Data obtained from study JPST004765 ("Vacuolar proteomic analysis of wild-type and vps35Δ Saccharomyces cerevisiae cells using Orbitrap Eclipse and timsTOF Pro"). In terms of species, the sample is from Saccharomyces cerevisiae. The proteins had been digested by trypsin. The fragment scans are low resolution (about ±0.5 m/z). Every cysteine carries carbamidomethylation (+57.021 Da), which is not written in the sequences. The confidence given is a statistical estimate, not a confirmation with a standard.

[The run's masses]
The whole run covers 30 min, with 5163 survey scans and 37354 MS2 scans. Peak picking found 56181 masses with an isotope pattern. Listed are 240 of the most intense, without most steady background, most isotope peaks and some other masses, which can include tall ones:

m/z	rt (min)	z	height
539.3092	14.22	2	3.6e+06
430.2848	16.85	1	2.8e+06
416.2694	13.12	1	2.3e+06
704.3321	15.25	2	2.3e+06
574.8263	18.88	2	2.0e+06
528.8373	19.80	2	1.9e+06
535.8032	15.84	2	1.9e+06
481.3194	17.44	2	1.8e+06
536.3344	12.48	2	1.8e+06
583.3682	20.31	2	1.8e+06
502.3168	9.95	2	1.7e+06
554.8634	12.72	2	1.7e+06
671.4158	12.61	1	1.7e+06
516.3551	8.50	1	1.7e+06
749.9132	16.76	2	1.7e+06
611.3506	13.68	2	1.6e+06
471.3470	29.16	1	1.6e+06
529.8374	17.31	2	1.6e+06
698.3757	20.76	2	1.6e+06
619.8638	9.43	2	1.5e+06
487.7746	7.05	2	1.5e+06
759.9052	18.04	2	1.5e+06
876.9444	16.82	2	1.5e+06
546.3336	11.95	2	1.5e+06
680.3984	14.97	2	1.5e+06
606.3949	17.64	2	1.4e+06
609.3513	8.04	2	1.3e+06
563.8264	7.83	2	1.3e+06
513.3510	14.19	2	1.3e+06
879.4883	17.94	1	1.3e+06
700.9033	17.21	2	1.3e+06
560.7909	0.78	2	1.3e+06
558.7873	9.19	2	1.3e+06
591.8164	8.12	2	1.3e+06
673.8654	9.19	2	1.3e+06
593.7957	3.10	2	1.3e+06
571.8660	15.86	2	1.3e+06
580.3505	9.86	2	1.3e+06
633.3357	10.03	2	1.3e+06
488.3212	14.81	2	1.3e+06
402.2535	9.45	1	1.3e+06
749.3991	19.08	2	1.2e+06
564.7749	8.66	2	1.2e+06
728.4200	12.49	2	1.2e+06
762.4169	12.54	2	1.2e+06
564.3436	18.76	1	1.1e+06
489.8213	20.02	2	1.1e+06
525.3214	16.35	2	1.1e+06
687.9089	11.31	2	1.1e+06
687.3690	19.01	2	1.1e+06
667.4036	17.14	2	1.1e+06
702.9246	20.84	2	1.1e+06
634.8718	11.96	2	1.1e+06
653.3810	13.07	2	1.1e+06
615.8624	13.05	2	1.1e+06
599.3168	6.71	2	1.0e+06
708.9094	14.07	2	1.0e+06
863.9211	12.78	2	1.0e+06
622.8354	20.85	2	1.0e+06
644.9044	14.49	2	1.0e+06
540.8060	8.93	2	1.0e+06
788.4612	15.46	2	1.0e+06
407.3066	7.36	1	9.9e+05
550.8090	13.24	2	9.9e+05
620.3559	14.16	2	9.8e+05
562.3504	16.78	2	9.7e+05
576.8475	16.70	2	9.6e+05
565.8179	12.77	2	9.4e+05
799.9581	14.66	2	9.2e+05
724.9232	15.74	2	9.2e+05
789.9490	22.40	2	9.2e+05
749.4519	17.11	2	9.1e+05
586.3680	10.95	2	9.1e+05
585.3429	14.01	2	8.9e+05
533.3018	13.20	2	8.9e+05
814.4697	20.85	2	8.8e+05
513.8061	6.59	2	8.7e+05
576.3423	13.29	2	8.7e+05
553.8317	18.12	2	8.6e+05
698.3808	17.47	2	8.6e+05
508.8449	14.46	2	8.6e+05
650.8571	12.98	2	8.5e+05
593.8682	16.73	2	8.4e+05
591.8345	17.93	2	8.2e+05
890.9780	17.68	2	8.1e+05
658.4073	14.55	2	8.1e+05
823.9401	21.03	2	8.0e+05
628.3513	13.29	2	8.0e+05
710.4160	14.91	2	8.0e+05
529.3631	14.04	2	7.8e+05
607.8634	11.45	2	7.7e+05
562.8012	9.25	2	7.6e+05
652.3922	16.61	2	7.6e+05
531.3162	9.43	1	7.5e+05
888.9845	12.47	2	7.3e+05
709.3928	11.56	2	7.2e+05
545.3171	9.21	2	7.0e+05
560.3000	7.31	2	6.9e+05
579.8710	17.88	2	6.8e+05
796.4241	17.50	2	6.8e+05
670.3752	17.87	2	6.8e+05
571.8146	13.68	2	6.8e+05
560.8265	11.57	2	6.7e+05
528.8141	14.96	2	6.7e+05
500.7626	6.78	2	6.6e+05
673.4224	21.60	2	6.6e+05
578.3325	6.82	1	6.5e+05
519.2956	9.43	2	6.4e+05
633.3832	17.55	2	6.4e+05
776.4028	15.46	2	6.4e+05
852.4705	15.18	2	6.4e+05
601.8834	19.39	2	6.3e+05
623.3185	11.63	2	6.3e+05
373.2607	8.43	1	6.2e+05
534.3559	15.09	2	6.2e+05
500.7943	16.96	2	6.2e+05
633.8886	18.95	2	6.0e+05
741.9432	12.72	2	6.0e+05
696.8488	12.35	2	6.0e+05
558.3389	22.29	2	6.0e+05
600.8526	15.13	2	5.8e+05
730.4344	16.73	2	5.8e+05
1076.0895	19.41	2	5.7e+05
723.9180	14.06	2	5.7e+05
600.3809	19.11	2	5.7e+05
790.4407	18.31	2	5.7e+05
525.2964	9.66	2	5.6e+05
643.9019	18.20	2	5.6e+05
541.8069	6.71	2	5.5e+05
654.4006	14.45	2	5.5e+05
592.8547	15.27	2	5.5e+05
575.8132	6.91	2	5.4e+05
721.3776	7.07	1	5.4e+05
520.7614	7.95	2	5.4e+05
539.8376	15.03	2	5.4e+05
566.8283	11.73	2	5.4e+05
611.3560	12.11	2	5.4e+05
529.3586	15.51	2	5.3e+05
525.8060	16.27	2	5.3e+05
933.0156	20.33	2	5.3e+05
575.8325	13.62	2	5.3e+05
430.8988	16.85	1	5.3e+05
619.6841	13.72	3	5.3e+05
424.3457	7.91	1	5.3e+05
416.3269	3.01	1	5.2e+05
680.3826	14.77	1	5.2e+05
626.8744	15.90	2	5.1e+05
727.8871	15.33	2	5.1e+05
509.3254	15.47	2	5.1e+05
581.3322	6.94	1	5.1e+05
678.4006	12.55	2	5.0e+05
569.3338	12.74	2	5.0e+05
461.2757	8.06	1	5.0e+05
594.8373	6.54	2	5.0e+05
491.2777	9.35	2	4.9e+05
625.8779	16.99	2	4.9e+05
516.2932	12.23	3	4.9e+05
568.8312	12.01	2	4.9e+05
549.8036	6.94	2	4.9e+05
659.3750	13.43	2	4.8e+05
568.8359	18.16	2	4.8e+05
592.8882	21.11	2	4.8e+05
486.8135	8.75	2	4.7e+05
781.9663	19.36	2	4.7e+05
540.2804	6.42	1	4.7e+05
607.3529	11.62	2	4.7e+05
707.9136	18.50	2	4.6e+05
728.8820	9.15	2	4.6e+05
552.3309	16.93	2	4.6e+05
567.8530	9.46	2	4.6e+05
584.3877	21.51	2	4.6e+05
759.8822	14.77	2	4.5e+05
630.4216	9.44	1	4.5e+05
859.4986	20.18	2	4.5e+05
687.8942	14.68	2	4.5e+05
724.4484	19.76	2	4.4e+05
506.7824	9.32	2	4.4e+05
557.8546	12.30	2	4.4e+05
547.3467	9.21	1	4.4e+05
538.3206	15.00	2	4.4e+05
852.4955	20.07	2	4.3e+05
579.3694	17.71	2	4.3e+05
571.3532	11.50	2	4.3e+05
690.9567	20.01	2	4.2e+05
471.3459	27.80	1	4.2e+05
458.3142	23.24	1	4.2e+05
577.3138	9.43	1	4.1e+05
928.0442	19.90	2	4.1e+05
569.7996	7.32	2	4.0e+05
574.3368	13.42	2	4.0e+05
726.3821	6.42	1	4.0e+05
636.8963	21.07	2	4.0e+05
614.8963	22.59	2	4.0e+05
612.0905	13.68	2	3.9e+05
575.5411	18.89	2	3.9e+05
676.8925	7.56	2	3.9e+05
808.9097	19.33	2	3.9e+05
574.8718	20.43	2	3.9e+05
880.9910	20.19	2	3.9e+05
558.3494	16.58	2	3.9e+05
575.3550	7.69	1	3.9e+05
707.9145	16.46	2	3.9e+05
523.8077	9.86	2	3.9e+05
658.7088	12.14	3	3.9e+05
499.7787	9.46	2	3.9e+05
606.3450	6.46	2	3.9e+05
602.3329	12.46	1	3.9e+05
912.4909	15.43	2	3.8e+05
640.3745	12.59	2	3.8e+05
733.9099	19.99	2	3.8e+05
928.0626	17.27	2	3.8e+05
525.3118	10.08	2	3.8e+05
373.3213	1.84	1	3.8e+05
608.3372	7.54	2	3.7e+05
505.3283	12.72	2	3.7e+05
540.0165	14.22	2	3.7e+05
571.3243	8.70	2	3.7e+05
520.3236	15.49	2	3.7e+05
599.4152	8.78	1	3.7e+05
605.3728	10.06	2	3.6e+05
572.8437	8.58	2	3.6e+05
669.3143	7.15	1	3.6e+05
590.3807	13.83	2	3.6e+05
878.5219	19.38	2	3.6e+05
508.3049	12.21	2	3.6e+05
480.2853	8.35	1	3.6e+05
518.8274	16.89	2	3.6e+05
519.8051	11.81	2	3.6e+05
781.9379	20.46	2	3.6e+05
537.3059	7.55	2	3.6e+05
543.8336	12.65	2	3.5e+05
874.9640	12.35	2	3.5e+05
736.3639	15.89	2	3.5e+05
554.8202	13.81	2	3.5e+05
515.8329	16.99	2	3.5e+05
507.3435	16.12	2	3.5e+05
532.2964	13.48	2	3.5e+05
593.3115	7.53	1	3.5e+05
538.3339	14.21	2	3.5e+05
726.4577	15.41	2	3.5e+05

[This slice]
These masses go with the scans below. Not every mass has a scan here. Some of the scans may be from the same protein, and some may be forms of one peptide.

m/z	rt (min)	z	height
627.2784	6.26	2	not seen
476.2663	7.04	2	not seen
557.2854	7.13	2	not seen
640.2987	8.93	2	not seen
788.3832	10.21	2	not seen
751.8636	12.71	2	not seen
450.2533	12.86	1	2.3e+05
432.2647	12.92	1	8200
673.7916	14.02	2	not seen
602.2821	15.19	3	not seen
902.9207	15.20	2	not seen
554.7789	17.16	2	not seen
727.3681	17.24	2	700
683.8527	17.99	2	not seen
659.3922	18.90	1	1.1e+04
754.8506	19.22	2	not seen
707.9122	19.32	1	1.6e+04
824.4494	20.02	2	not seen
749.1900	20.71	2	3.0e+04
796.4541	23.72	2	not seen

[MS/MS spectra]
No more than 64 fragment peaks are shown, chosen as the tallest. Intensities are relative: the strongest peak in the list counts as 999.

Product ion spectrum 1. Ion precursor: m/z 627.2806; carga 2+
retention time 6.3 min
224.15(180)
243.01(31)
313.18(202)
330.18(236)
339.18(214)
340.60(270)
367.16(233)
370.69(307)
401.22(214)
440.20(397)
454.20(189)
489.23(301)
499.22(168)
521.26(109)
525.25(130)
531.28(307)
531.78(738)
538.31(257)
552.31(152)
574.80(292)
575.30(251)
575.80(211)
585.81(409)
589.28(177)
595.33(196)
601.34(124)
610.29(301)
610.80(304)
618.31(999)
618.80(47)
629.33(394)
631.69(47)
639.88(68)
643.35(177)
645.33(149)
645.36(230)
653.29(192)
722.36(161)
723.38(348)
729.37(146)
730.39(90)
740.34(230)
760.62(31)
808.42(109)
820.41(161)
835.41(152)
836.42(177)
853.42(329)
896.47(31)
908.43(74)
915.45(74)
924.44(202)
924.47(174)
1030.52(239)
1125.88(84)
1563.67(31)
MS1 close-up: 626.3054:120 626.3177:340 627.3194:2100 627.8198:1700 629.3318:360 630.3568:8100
Explained peaks: y3+ +HSS = 330.18; y4+ +A = 401.22; y6+ +SI = 601.34; y7+ +Q = 729.37; y9+ +DA = 915.45; b3+ +SHN = 339.18; b4+ +D = 454.20; b5+ +A = 525.25; b6+ +Q = 653.29; b7+ +S = 740.34; b7++ = 370.69; b8+ +I = 853.42; b9+ +A = 924.44; b10++ +H = 531.28; y3-NH3+ = 313.18; b7-H2O+ = 722.36; b8-H2O+ = 835.41; b8-NH3+ = 836.42; a9+ = 896.47; b11++ or y11-H2O++ = 574.80; prec-H2O++ = 618.31; y7+ isotope = 730.39
Hits:
- SHNDAQSIAHSS: 99%

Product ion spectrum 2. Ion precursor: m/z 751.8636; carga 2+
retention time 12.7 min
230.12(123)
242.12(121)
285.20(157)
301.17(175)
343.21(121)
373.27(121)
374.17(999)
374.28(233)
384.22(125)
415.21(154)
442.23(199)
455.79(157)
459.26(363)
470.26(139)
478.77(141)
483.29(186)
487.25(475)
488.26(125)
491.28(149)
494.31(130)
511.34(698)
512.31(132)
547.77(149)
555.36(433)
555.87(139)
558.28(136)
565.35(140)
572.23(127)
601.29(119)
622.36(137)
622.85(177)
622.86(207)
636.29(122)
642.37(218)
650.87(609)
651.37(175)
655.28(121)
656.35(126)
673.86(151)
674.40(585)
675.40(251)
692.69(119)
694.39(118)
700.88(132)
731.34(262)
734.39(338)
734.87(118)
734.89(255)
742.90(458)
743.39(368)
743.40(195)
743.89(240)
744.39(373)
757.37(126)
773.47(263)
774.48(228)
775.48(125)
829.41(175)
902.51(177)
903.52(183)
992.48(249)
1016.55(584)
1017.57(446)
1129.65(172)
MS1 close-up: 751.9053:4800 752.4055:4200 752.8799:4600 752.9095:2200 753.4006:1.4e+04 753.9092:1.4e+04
Explained peaks: y3+ +NLK = 374.28; y4+ +H = 511.34; y5+ +Y = 674.40; y6+ +V = 773.47; y7+ +E = 902.51; y8+ +N = 1016.55; y9+ +I = 1129.65; y11++ +GN = 650.87; y12++ +S = 694.39; b4+ = 374.17; b5+ +I = 487.25; b6+ +N = 601.29; b8+ +EV = 829.41; b9+ +Y = 992.48; y4-NH3+ = 494.31; y5-H2O+ = 656.35; b3-H2O+ = 242.12; b5-NH3+ = 470.26; a5+ = 459.26; y9++ or b10++ = 565.35; y10++ or b11++ = 622.36; prec-H2O++ = 742.90; b5+ isotope = 488.26; y4+ isotope = 512.31; y5+ isotope = 675.40; y8+ isotope = 1017.57
Hits:
- DSGNINEVYHNLK: 99%

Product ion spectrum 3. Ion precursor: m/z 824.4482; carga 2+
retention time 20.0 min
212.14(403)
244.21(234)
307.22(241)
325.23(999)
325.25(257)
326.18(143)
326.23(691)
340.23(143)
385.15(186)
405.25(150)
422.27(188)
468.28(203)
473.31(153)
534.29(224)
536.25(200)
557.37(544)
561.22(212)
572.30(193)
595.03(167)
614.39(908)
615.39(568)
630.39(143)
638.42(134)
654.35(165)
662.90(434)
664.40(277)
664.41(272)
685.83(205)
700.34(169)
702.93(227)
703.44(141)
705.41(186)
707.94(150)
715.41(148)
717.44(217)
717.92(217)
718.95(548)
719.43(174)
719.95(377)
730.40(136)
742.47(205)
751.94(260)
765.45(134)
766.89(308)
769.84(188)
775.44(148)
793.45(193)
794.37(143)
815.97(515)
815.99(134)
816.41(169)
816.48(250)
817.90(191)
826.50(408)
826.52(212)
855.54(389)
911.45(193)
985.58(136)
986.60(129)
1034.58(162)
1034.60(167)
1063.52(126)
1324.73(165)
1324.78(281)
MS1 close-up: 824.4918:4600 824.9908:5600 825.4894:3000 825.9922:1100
Explained peaks: y5+ = 557.37; y6+ +G = 614.39; y7+ +Q = 742.47; y8+ +L = 855.54; y13++ = 718.95; b2+ +PN = 212.14; b3+ +L = 325.23; b4+ +P = 422.27; b6+ +EL = 664.40; b7+ +E = 793.45; b9+ +LQ = 1034.60; b3-H2O+ = 307.22; b4-NH3+ = 405.25; b5-NH3+ = 534.29; b7-H2O+ = 775.44; a7+ = 765.45
Hits:
- PNLPELELQGPEALK: 99%

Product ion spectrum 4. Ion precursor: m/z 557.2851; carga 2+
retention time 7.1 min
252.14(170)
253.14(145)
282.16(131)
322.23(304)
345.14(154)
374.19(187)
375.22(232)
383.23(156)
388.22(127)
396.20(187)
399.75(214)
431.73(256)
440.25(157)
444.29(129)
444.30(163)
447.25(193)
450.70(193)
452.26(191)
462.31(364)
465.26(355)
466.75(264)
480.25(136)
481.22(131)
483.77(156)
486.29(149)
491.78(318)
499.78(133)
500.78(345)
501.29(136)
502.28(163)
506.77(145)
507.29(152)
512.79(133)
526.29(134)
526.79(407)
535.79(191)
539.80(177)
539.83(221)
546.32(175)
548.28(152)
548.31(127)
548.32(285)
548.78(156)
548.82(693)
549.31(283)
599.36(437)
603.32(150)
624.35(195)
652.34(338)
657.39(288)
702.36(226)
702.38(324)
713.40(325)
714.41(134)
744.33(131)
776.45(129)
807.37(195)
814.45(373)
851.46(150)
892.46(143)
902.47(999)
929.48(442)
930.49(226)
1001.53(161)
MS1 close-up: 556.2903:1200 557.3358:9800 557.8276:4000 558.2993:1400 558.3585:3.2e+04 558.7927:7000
Explained peaks: y3+ +LSR = 375.22; y4+ +S = 462.31; y5+ +H = 599.36; y6+ +N = 713.40; y7+ +T = 814.45; y8+ +D = 929.48; y8++ = 465.26; y9++ +A = 500.78; b6+ = 652.34; y4-H2O+ = 444.30; b3-H2O+ = 282.16; b4-H2O+ = 383.23; prec-H2O++ = 548.32; y6+ isotope = 714.41; y8+ isotope = 930.49
Hits:
- LADTNHSLSR: 99%

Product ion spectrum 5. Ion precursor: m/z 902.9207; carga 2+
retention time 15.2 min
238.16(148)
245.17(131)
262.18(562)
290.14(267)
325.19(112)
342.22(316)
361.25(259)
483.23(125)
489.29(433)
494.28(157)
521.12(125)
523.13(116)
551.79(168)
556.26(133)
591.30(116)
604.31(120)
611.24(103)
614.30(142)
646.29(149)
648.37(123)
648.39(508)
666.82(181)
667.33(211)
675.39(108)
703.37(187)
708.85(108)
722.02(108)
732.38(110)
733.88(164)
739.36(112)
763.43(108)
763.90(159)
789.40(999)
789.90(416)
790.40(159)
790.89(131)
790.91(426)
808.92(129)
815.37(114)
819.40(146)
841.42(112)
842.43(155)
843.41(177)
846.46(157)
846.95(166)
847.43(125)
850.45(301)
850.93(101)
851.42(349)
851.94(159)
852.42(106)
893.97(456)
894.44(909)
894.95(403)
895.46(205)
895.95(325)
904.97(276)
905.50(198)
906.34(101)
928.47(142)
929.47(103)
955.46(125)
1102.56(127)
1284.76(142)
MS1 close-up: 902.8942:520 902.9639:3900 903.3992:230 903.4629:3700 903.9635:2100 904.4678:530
Explained peaks: y2+ +DK = 262.18; y3+ +V = 361.25; y6+ +SSL = 648.39; y7+ +D = 763.43; y8+ +S = 850.45; y9++ +H = 494.28; y10+ +D = 1102.56; y10++ = 551.79; y13++ +FDV = 732.38; y14++ +N = 789.40; b3+ +NLN = 342.22; b4+ +F = 489.29; b5+ +D = 604.31; b6+ +V = 703.37; b8+ +DH = 955.46; y2-NH3+ = 245.17; b3-NH3+ = 325.19; a6+ = 675.39; prec-H2O++ = 893.97
Hits:
- NLNFDVDHSDSSLVDK: 99%

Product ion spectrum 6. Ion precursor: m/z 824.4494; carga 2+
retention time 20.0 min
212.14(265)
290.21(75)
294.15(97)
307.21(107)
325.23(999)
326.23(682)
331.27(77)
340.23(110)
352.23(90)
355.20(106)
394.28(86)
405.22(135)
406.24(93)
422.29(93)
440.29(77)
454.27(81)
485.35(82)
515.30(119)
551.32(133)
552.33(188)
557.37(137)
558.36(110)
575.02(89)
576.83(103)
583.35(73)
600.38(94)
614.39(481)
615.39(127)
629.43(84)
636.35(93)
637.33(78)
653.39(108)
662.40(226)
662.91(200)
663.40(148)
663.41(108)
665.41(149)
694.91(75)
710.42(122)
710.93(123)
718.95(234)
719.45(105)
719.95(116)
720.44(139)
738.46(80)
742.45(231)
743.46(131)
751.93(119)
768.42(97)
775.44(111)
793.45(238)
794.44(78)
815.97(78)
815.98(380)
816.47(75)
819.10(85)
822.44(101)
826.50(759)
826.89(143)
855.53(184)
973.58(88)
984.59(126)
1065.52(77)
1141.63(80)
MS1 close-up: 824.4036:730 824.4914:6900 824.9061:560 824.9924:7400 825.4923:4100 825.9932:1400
Same precursor as scan 3 and at about the same time. Shared peaks include scan 3's b3+, b4+, b7+, y5+, y6+, y7+, y8+ and y13++.
Explained peaks: y3+ +ALK = 331.27; y5+ +PE = 557.37; y6+ +G = 614.39; y7+ +Q = 742.45; y8+ +L = 855.53; y9+ +E = 984.59; y12++ +PEL = 662.40; y13++ +L = 718.95; b2+ +PN = 212.14; b3+ +L = 325.23; b4+ +P = 422.29; b5+ +E = 551.32; b7+ +LE = 793.45; b3-H2O+ = 307.21; b4-NH3+ = 405.22; b7-H2O+ = 775.44; a4+ = 394.28; a6+ = 636.35; y6+ isotope = 615.39; y7+ isotope = 743.46; b7+ isotope = 794.44
Hits:
- PNLPELELQGPEALK: 99%

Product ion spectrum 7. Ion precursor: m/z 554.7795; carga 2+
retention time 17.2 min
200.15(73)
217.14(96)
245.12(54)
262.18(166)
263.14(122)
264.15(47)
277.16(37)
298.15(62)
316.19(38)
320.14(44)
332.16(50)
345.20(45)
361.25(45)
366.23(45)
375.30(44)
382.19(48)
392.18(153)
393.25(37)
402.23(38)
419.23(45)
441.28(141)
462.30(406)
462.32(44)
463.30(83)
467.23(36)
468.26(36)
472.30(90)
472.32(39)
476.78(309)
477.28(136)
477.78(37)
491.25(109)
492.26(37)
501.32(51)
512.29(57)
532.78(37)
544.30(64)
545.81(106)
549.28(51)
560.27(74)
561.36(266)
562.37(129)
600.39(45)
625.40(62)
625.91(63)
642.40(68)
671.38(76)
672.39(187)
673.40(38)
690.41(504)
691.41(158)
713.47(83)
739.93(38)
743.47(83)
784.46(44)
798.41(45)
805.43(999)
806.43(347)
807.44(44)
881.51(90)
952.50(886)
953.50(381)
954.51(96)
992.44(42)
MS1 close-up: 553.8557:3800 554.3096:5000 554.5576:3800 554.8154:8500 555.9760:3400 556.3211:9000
Explained peaks: y2+ +DK = 262.18; y3+ +L = 375.30; y4+ +S = 462.30; y5+ +V = 561.36; y6+ +E = 690.41; y7+ +D = 805.43; y8+ +F = 952.50; y8++ = 476.78; b4+ = 419.23; y2-NH3+ = 245.12; y5-NH3+ = 544.30; y6-H2O+ = 672.39; prec-H2O++ = 545.81; y5+ isotope = 562.37; y6+ isotope = 691.41; y7+ isotope = 806.43; y8+ isotope = 953.50
Hits:
- GVFDEVSLDK: 99%

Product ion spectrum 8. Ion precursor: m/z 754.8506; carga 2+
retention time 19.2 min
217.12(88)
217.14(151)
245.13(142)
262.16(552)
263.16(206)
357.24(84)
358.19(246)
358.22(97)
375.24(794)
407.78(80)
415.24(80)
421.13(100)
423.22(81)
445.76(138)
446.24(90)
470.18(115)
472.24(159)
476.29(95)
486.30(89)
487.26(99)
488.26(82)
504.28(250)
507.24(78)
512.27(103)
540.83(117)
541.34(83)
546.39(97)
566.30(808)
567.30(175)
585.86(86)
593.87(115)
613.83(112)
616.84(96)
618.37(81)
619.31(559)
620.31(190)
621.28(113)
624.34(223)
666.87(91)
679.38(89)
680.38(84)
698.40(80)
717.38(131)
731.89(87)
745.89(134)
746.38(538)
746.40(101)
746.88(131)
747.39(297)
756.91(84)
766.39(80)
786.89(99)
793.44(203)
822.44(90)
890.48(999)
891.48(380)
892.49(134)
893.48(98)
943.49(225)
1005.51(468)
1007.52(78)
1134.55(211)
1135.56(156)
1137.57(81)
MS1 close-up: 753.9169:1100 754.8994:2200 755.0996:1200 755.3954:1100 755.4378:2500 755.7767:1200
Explained peaks: y4+ = 566.30; y5+ +I = 679.38; y6+ +N = 793.44; y7+ +P = 890.48; y7++ = 445.76; y8+ +D = 1005.51; y9+ +E = 1134.55; y10++ +L = 624.34; b2+ +FN = 262.16; b3+ +L = 375.24; b4+ +E = 504.28; b5+ +D = 619.31; b8+ +PNI = 943.49; b2-NH3+ = 245.13; b3-H2O+ = 357.24; b3-NH3+ = 358.19; b4-H2O+ = 486.30; b4-NH3+ = 487.26; b6-H2O+ = 698.40; a4+ = 476.29; prec-H2O++ = 745.89; y4+ isotope = 567.30; b5+ isotope = 620.31; y7+ isotope = 891.48; y9+ isotope = 1135.56
Hits:
- FNLEDPNIDFER: 99%

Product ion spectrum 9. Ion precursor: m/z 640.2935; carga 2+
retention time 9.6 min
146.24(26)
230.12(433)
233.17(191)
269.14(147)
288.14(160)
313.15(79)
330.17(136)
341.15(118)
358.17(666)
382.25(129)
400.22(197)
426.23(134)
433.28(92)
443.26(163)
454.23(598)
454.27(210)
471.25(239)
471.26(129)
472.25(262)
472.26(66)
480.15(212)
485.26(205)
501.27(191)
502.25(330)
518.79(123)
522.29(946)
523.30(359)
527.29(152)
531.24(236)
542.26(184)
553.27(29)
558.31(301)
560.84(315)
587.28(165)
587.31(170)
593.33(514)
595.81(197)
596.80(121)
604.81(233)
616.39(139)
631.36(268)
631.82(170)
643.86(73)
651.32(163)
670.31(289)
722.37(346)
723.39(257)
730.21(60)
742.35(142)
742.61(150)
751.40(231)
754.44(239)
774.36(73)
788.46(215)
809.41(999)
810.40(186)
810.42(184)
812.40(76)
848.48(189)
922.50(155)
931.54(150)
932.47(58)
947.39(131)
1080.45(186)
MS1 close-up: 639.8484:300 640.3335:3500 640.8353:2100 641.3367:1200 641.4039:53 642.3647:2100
Explained peaks: y4+ = 522.29; y5+ +A = 593.33; y6+ +E = 722.37; y7+ +S = 809.41; y8+ +I = 922.50; y9++ +N = 518.79; y11++ +GD = 604.81; b4+ = 358.17; b5+ +I = 471.25; b6+ +S = 558.31; b4-NH3+ = 341.15; b5-NH3+ = 454.23; b7-NH3+ = 670.31; a4+ = 330.17; a5+ = 443.26; prec-H2O++ = 631.36; y4+ isotope = 523.30; y7+ isotope = 810.40
Hits:
- AGDNISEAPYDK: 99%

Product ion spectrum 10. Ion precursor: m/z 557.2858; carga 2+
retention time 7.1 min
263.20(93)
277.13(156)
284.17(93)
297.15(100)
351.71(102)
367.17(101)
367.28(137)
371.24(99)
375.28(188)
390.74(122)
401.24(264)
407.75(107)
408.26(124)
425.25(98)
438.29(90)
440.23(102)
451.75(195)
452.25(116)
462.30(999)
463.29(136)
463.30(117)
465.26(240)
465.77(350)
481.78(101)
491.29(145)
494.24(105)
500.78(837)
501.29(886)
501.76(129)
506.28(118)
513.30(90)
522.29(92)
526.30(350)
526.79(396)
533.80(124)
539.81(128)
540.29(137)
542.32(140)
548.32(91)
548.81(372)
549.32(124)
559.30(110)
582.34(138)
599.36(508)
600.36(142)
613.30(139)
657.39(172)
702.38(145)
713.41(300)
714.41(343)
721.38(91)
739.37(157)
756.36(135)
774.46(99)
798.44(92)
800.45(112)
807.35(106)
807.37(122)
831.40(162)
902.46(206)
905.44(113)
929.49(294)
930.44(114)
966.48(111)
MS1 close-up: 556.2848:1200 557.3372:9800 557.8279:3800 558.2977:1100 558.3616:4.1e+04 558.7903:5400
Same precursor as scan 4 and at about the same time. The peaks in common include scan 4's y3+, y4+, y5+, y6+, y8+, y8++ and y9++.
Explained peaks: y3+ +LSR = 375.28; y4+ +S = 462.30; y5+ +H = 599.36; y6+ +N = 713.41; y7++ +T = 407.75; y8+ +D = 929.49; y8++ = 465.26; y9++ +A = 500.78; b4+ = 401.24; b7+ +NHS = 739.37; y5-NH3+ = 582.34; b7-H2O+ = 721.38; prec-H2O++ = 548.32; y4+ isotope = 463.29; y5+ isotope = 600.36; y8+ isotope = 930.44
Hits:
- LADTNHSLSR: 99%

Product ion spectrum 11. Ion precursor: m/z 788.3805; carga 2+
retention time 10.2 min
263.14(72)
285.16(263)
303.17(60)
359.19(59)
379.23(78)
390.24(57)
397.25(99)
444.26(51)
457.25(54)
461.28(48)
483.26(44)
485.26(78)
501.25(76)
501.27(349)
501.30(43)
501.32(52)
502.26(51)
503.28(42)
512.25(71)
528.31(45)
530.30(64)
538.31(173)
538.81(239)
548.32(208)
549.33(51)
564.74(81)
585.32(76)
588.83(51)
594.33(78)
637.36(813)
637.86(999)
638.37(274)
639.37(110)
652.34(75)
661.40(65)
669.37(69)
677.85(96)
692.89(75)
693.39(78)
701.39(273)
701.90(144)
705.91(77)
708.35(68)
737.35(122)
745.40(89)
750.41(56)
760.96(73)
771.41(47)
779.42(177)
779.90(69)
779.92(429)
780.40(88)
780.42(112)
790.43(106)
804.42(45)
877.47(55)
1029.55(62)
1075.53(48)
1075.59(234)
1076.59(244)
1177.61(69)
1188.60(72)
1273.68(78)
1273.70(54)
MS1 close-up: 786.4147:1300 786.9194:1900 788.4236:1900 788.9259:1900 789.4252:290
Explained peaks: y4+ = 461.28; y5+ +S = 548.32; y6+ +L = 661.40; y7+ +E = 790.43; y8+ +S = 877.47; y10+ +PT = 1075.59; y10++ = 538.31; y11++ +T = 588.83; y12++ +P = 637.36; y13++ +Q = 701.39; b5+ = 501.27; y4-NH3+ = 444.26; y5-H2O+ = 530.30; b5-H2O+ = 483.26; b3-H2O+ or y2-H2O+ = 285.16; prec-H2O++ = 779.42; y5+ isotope = 549.33
Hits:
- SSQPTPTSELSSAQR: 99%

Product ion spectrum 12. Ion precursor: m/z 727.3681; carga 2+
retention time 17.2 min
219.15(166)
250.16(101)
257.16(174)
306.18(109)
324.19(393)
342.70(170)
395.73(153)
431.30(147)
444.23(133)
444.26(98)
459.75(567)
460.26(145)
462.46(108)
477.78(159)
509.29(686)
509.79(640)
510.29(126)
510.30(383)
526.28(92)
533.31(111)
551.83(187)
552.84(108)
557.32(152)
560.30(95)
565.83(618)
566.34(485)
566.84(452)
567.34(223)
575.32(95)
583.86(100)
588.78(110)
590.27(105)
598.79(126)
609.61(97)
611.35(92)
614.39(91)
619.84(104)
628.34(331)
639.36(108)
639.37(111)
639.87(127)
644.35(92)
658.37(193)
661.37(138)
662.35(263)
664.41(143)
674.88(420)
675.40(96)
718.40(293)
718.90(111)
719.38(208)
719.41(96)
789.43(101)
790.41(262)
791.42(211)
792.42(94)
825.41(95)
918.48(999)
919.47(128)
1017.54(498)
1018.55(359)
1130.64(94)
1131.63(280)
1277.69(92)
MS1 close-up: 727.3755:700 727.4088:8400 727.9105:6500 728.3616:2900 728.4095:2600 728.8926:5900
Explained peaks: y3+ +FAS = 324.19; y6+ +QVL = 664.41; y8+ +GA = 792.42; b5+ = 662.35; b7+ +GA = 790.41; b7++ = 395.73; b8+ +Q = 918.48; b8++ = 459.75; b9+ +V = 1017.54; b9++ = 509.29; b10+ +L = 1130.64; b10++ = 565.83; b11+ +F = 1277.69; b11++ = 639.37; b12++ +A = 674.88; y3-H2O+ = 306.18; b5-H2O+ = 644.35; b8+ isotope = 919.47; b9+ isotope = 1018.55
Hits:
- KFEEQGAQVLFAS: 99%

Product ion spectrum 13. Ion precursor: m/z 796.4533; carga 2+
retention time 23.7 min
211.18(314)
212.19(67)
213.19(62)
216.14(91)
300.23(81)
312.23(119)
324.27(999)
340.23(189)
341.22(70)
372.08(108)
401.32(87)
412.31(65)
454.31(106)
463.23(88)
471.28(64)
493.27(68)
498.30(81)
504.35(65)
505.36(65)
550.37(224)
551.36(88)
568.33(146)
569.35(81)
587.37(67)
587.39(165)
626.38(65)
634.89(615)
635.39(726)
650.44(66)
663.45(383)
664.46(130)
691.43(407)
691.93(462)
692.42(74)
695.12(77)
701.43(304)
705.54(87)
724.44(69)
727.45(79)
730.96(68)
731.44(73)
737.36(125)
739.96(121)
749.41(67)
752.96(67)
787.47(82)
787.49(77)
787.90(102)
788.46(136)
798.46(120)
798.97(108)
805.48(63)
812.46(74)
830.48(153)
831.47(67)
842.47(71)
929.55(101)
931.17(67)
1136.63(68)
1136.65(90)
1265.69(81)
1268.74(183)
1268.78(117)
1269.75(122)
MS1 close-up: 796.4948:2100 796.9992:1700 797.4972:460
Explained peaks: y3+ +LLR = 401.32; y5+ +GE = 587.39; y6+ +N = 701.43; y7+ +E = 830.48; y8+ +V = 929.55; y11+ +PEL = 1268.74; y11++ = 634.89; y12++ +L = 691.43; b2+ +PL = 211.18; b3+ +L = 324.27; b5+ +PE = 550.37; b6+ +L = 663.45; y7-H2O+ = 812.46; prec-H2O++ = 787.47; b5+ isotope = 551.36; b6+ isotope = 664.46; y7+ isotope = 831.47
Hits:
- PLLPELVENGELLR: 99%

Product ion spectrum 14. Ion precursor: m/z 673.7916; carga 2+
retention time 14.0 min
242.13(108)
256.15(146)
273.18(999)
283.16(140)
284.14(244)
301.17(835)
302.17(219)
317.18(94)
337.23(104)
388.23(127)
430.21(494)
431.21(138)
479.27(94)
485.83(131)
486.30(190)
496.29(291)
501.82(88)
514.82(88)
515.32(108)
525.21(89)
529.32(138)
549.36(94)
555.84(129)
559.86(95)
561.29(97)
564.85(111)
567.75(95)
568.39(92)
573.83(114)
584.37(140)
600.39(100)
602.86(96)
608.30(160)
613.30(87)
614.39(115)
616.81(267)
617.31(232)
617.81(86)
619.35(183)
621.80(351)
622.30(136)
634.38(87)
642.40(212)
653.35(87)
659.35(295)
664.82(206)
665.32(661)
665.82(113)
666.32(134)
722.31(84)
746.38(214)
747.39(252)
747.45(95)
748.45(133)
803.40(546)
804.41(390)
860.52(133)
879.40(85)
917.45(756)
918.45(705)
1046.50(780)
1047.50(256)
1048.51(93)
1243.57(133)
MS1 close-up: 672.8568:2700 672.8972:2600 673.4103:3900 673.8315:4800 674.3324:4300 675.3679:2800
Explained peaks: y4+ = 496.29; y5+ +Y = 659.35; y6+ +S = 746.38; y7+ +G = 803.40; y8+ +N = 917.45; y9+ +E = 1046.50; y10++ +W = 616.81; b2+ +NW = 301.17; b3+ +E = 430.21; y4-NH3+ = 479.27; b2-H2O+ = 283.16; b2-NH3+ = 284.14; a2+ = 273.18; prec-H2O++ = 664.82; b3+ isotope = 431.21; y9+ isotope = 1047.50
Hits:
- NWENGSYSFSR: 99%

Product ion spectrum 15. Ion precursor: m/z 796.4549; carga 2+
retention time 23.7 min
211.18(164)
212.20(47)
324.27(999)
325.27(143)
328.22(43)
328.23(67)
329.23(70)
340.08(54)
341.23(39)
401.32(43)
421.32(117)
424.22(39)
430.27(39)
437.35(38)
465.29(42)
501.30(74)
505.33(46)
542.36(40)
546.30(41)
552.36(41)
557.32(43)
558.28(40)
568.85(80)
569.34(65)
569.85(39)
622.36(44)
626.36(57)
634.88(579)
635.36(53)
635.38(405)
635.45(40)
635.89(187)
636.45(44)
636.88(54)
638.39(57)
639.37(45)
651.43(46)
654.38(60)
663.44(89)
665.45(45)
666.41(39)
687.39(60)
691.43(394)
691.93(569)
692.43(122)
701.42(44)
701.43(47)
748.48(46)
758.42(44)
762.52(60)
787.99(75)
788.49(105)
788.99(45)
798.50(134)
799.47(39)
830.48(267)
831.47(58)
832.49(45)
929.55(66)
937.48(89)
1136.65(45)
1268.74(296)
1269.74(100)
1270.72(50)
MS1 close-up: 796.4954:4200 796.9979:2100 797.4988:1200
Same precursor as scan 13 and at about the same time. Shared peaks include scan 13's b6+, y3+, y6+, y7+, y8+, y11+, y11++ and y12++.
Explained peaks: y3+ +LLR = 401.32; y6+ +NGE = 701.43; y7+ +E = 830.48; y8+ +V = 929.55; y8++ = 465.29; y11+ +PEL = 1268.74; y11++ = 634.88; y12++ +L = 691.43; b2+ +PL = 211.18; b3+ +L = 324.27; b4+ +P = 421.32; b6+ +EL = 663.44; b7+ +V = 762.52; y5-H2O+ = 569.34; a6+ = 635.45; y7+ isotope = 831.47; y11+ isotope = 1269.74
Hits:
- PLLPELVENGELLR: 99%

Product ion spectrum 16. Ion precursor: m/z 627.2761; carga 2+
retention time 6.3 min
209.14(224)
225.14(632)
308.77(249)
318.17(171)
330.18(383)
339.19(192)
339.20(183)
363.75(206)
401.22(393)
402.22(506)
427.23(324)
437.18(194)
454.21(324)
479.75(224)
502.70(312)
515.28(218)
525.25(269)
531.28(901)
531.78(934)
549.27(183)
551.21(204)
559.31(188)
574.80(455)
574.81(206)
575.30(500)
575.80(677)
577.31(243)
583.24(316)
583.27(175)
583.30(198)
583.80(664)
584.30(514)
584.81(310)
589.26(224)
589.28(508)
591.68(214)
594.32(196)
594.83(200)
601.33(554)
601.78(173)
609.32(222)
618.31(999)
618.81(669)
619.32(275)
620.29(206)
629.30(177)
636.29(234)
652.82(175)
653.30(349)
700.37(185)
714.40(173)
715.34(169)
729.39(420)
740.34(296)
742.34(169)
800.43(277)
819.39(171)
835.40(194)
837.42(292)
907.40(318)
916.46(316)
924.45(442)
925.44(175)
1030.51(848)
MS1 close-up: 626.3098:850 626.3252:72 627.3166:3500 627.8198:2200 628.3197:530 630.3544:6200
Same precursor as scan 1 and at about the same time. Recurring here: that scan's b6+, b7+, b9+, b10++, y3+, y4+, y6+ and y7+.
Explained peaks: y3+ +HSS = 330.18; y4+ +A = 401.22; y6+ +SI = 601.33; y7+ +Q = 729.39; y8+ +A = 800.43; y10++ +ND = 515.28; y11++ +H = 583.80; b2+ +SH = 225.14; b3+ +N = 339.19; b4+ +D = 454.21; b5+ +A = 525.25; b6+ +Q = 653.30; b7+ +S = 740.34; b8++ +I = 427.23; b9+ +A = 924.45; b10++ +H = 531.28; y6-H2O+ = 583.30; b4-NH3+ = 437.18; b6-NH3+ = 636.29; b8-H2O+ = 835.40; b11++ or y11-H2O++ = 574.80; prec-H2O++ = 618.31; b9+ isotope = 925.44
Hits:
- SHNDAQSIAHSS: 99%

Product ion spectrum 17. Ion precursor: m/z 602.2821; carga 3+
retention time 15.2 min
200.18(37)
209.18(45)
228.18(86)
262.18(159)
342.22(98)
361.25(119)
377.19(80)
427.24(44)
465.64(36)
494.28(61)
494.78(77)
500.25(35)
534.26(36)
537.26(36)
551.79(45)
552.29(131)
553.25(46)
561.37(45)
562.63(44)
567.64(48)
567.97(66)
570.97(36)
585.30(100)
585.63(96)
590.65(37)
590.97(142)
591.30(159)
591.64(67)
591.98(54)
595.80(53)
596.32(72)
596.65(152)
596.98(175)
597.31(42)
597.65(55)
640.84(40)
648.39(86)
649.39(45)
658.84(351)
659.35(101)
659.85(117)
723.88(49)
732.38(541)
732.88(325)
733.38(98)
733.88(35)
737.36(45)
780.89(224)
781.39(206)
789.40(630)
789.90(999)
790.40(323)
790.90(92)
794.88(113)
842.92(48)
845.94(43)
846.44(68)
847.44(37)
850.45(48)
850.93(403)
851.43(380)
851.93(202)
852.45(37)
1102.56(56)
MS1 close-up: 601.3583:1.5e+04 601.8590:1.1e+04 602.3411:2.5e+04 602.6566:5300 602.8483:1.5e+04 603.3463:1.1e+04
The same neutral mass as scan 5, at another charge and at about the same time. Shared peaks include that scan's y3+, y6+, y8+, y9++, y10+, y10++, y13++ and y14++.
Explained peaks: y2+ +DK = 262.18; y3+ +V = 361.25; y5+ +SL = 561.37; y6+ +S = 648.39; y8+ +SD = 850.45; y9++ +H = 494.28; y10+ +D = 1102.56; y10++ = 551.79; y12++ +DV = 658.84; y13++ +F = 732.38; y14++ +N = 789.40; y15++ +L = 845.94; b2+ +NL = 228.18; b3+ +N = 342.22; a2+ = 200.18; prec-H2O+++ = 596.65; y6+ isotope = 649.39
Hits:
- NLNFDVDHSDSSLVDK: 99%

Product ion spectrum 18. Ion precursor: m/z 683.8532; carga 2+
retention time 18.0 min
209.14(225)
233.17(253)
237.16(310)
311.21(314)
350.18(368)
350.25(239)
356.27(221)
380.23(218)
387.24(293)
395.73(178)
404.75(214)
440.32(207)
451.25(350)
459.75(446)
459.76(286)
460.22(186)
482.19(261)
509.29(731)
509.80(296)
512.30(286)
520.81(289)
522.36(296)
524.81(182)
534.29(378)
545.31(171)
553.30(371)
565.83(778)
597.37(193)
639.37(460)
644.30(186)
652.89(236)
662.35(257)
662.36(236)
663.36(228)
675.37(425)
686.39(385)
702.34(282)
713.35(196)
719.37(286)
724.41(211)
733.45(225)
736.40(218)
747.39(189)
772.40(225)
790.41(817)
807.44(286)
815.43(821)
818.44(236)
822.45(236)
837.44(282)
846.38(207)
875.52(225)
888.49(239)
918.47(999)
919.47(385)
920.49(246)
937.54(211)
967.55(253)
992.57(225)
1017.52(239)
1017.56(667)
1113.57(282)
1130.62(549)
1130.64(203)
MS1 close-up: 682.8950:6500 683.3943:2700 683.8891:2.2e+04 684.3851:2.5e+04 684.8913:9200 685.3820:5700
Relative to scan 12, this peptide measures about 87.03 Da lighter. Recurring here: that scan's b7+, b8+, b8++, b9+, b9++, b10+, b10++ and b11++. Moved by the same mass: that scan's y3+ to 237.16 (y2+ here).
Explained peaks: y2+ +FA = 237.16; y3+ +L = 350.18; b4+ = 534.29; b5+ +Q = 662.35; b6+ +G = 719.37; b7+ +A = 790.41; b8+ +Q = 918.47; b8++ = 459.75; b9+ +V = 1017.56; b9++ = 509.29; b10+ +L = 1130.62; b10++ = 565.83; b11++ +F = 639.37; b3-H2O+ = 387.24; b5-H2O+ = 644.30; b6-NH3+ = 702.34; b7-H2O+ = 772.40; b10-NH3+ = 1113.57; b8+ isotope = 919.47
Hits:
- KFEEQGAQVLFA: 99%

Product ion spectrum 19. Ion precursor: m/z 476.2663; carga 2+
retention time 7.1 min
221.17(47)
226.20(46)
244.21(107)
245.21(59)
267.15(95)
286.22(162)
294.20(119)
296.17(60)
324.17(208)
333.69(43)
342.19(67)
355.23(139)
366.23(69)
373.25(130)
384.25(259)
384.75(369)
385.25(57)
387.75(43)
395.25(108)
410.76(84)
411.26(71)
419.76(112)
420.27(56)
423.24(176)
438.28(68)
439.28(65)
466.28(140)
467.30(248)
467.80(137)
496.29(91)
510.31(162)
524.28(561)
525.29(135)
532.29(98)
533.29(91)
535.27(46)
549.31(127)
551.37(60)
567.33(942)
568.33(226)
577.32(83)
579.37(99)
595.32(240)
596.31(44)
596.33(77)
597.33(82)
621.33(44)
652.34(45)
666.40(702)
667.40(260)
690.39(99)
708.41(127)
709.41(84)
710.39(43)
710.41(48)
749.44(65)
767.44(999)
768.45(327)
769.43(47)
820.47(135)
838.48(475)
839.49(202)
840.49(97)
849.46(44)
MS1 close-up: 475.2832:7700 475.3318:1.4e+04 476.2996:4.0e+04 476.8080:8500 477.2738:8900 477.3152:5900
Explained peaks: y2+ +PK = 244.21; y3+ +E = 373.25; y4+ +H = 510.31; y5+ +G = 567.33; y6+ +V = 666.40; y6++ = 333.69; y7+ +T = 767.44; y7++ = 384.25; y8+ +A = 838.48; y8++ = 419.76; b3+ +LAT = 286.22; b4+ +V = 385.25; b6+ +GH = 579.37; b7+ +E = 708.41; y2-H2O+ = 226.20; y3-H2O+ = 355.23; y5-H2O+ = 549.31; y7-H2O+ = 749.44; y8-H2O+ = 820.47; b7-H2O+ = 690.39; a6+ = 551.37; prec-H2O++ = 467.30; y5+ isotope = 568.33; y6+ isotope = 667.40; y7+ isotope = 768.45; y8+ isotope = 839.49
Hits:
- LATVGHEPK: 99%

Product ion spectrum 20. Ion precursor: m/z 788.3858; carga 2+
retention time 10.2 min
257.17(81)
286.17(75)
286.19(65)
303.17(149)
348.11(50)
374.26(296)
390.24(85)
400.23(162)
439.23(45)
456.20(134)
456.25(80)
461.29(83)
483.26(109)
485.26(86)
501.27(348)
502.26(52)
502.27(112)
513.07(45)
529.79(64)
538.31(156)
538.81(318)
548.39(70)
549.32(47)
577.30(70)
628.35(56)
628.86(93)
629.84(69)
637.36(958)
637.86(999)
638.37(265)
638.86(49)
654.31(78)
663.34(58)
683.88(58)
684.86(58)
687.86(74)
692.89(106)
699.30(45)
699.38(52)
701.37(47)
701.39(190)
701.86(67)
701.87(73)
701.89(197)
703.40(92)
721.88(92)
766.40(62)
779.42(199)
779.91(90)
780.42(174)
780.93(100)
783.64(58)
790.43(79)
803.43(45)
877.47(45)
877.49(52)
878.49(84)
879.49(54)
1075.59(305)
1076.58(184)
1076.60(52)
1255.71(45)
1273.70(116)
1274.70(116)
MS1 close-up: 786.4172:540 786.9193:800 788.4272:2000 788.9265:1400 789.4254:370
The same precursor as scan 11 and at about the same time. Shared peaks include that scan's y4+, y5+, y7+, y8+, y10+, y10++, y12++ and y13++.
Explained peaks: y3+ +AQR = 374.26; y4+ +S = 461.29; y5+ +S = 548.39; y7+ +EL = 790.43; y8+ +S = 877.49; y8++ = 439.23; y10+ +PT = 1075.59; y10++ = 538.31; y12+ +PT = 1273.70; y12++ = 637.36; y13++ +Q = 701.39; b4+ = 400.23; b5+ +T = 501.27; b7+ +PT = 699.38; b5-H2O+ = 483.26; b3+ or y2+ = 303.17; prec-H2O++ = 779.42; b5+ isotope = 502.26; y10+ isotope = 1076.58; y12+ isotope = 1274.70
Hits:
- SSQPTPTSELSSAQR: 99%

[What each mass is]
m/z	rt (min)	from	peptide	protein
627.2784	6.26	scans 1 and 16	SHNDAQSIAHSS	TCO89
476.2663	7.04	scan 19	LATVGHEPK	YPQ2
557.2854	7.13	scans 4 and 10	LADTNHSLSR	TSA1
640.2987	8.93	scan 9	AGDNISEAPYDK	TCO89
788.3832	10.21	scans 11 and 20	SSQPTPTSELSSAQR	SYG1
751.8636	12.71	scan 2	DSGNINEVYHNLK	NPP1
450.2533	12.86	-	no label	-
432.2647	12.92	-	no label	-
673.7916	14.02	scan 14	NWENGSYSFSR	SYG1
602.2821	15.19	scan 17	NLNFDVDHSDSSLVDK	SWP1
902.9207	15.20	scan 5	NLNFDVDHSDSSLVDK	SWP1
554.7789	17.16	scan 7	GVFDEVSLDK	TSA1
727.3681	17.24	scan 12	KFEEQGAQVLFAS	TSA1
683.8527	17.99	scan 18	KFEEQGAQVLFA	TSA1
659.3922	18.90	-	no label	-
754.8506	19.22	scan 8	FNLEDPNIDFER	TIM11
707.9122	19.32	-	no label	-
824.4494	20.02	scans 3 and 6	PNLPELELQGPEALK	ATP14
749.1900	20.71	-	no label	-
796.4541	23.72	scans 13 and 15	PLLPELVENGELLR	YPQ2

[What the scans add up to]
- Scans 1, 9 and 16: 2 peptides of Target of rapamycin complex 1 subunit TCO89 (TCO89, Q08921). These scans cover residues 300-311 and 667-678 of its 799 residues.
- Scans 4, 7, 10, 12 and 18: 4 peptides of Peroxiredoxin TSA1 (TSA1, P34760). These scans cover residues 20-29, 61-73 and 101-110 of its 196 residues.
- Scans 11, 14 and 20: 2 peptides of Protein SYG1 (SYG1, P40528). These scans cover residues 331-345 and 720-730 of its 902 residues.
- Scans 13, 15 and 19: 2 peptides of Vacuolar arginine/histidine antiporter YPQ2 (YPQ2, Q06328). These scans cover residues 100-122 of its 317 residues.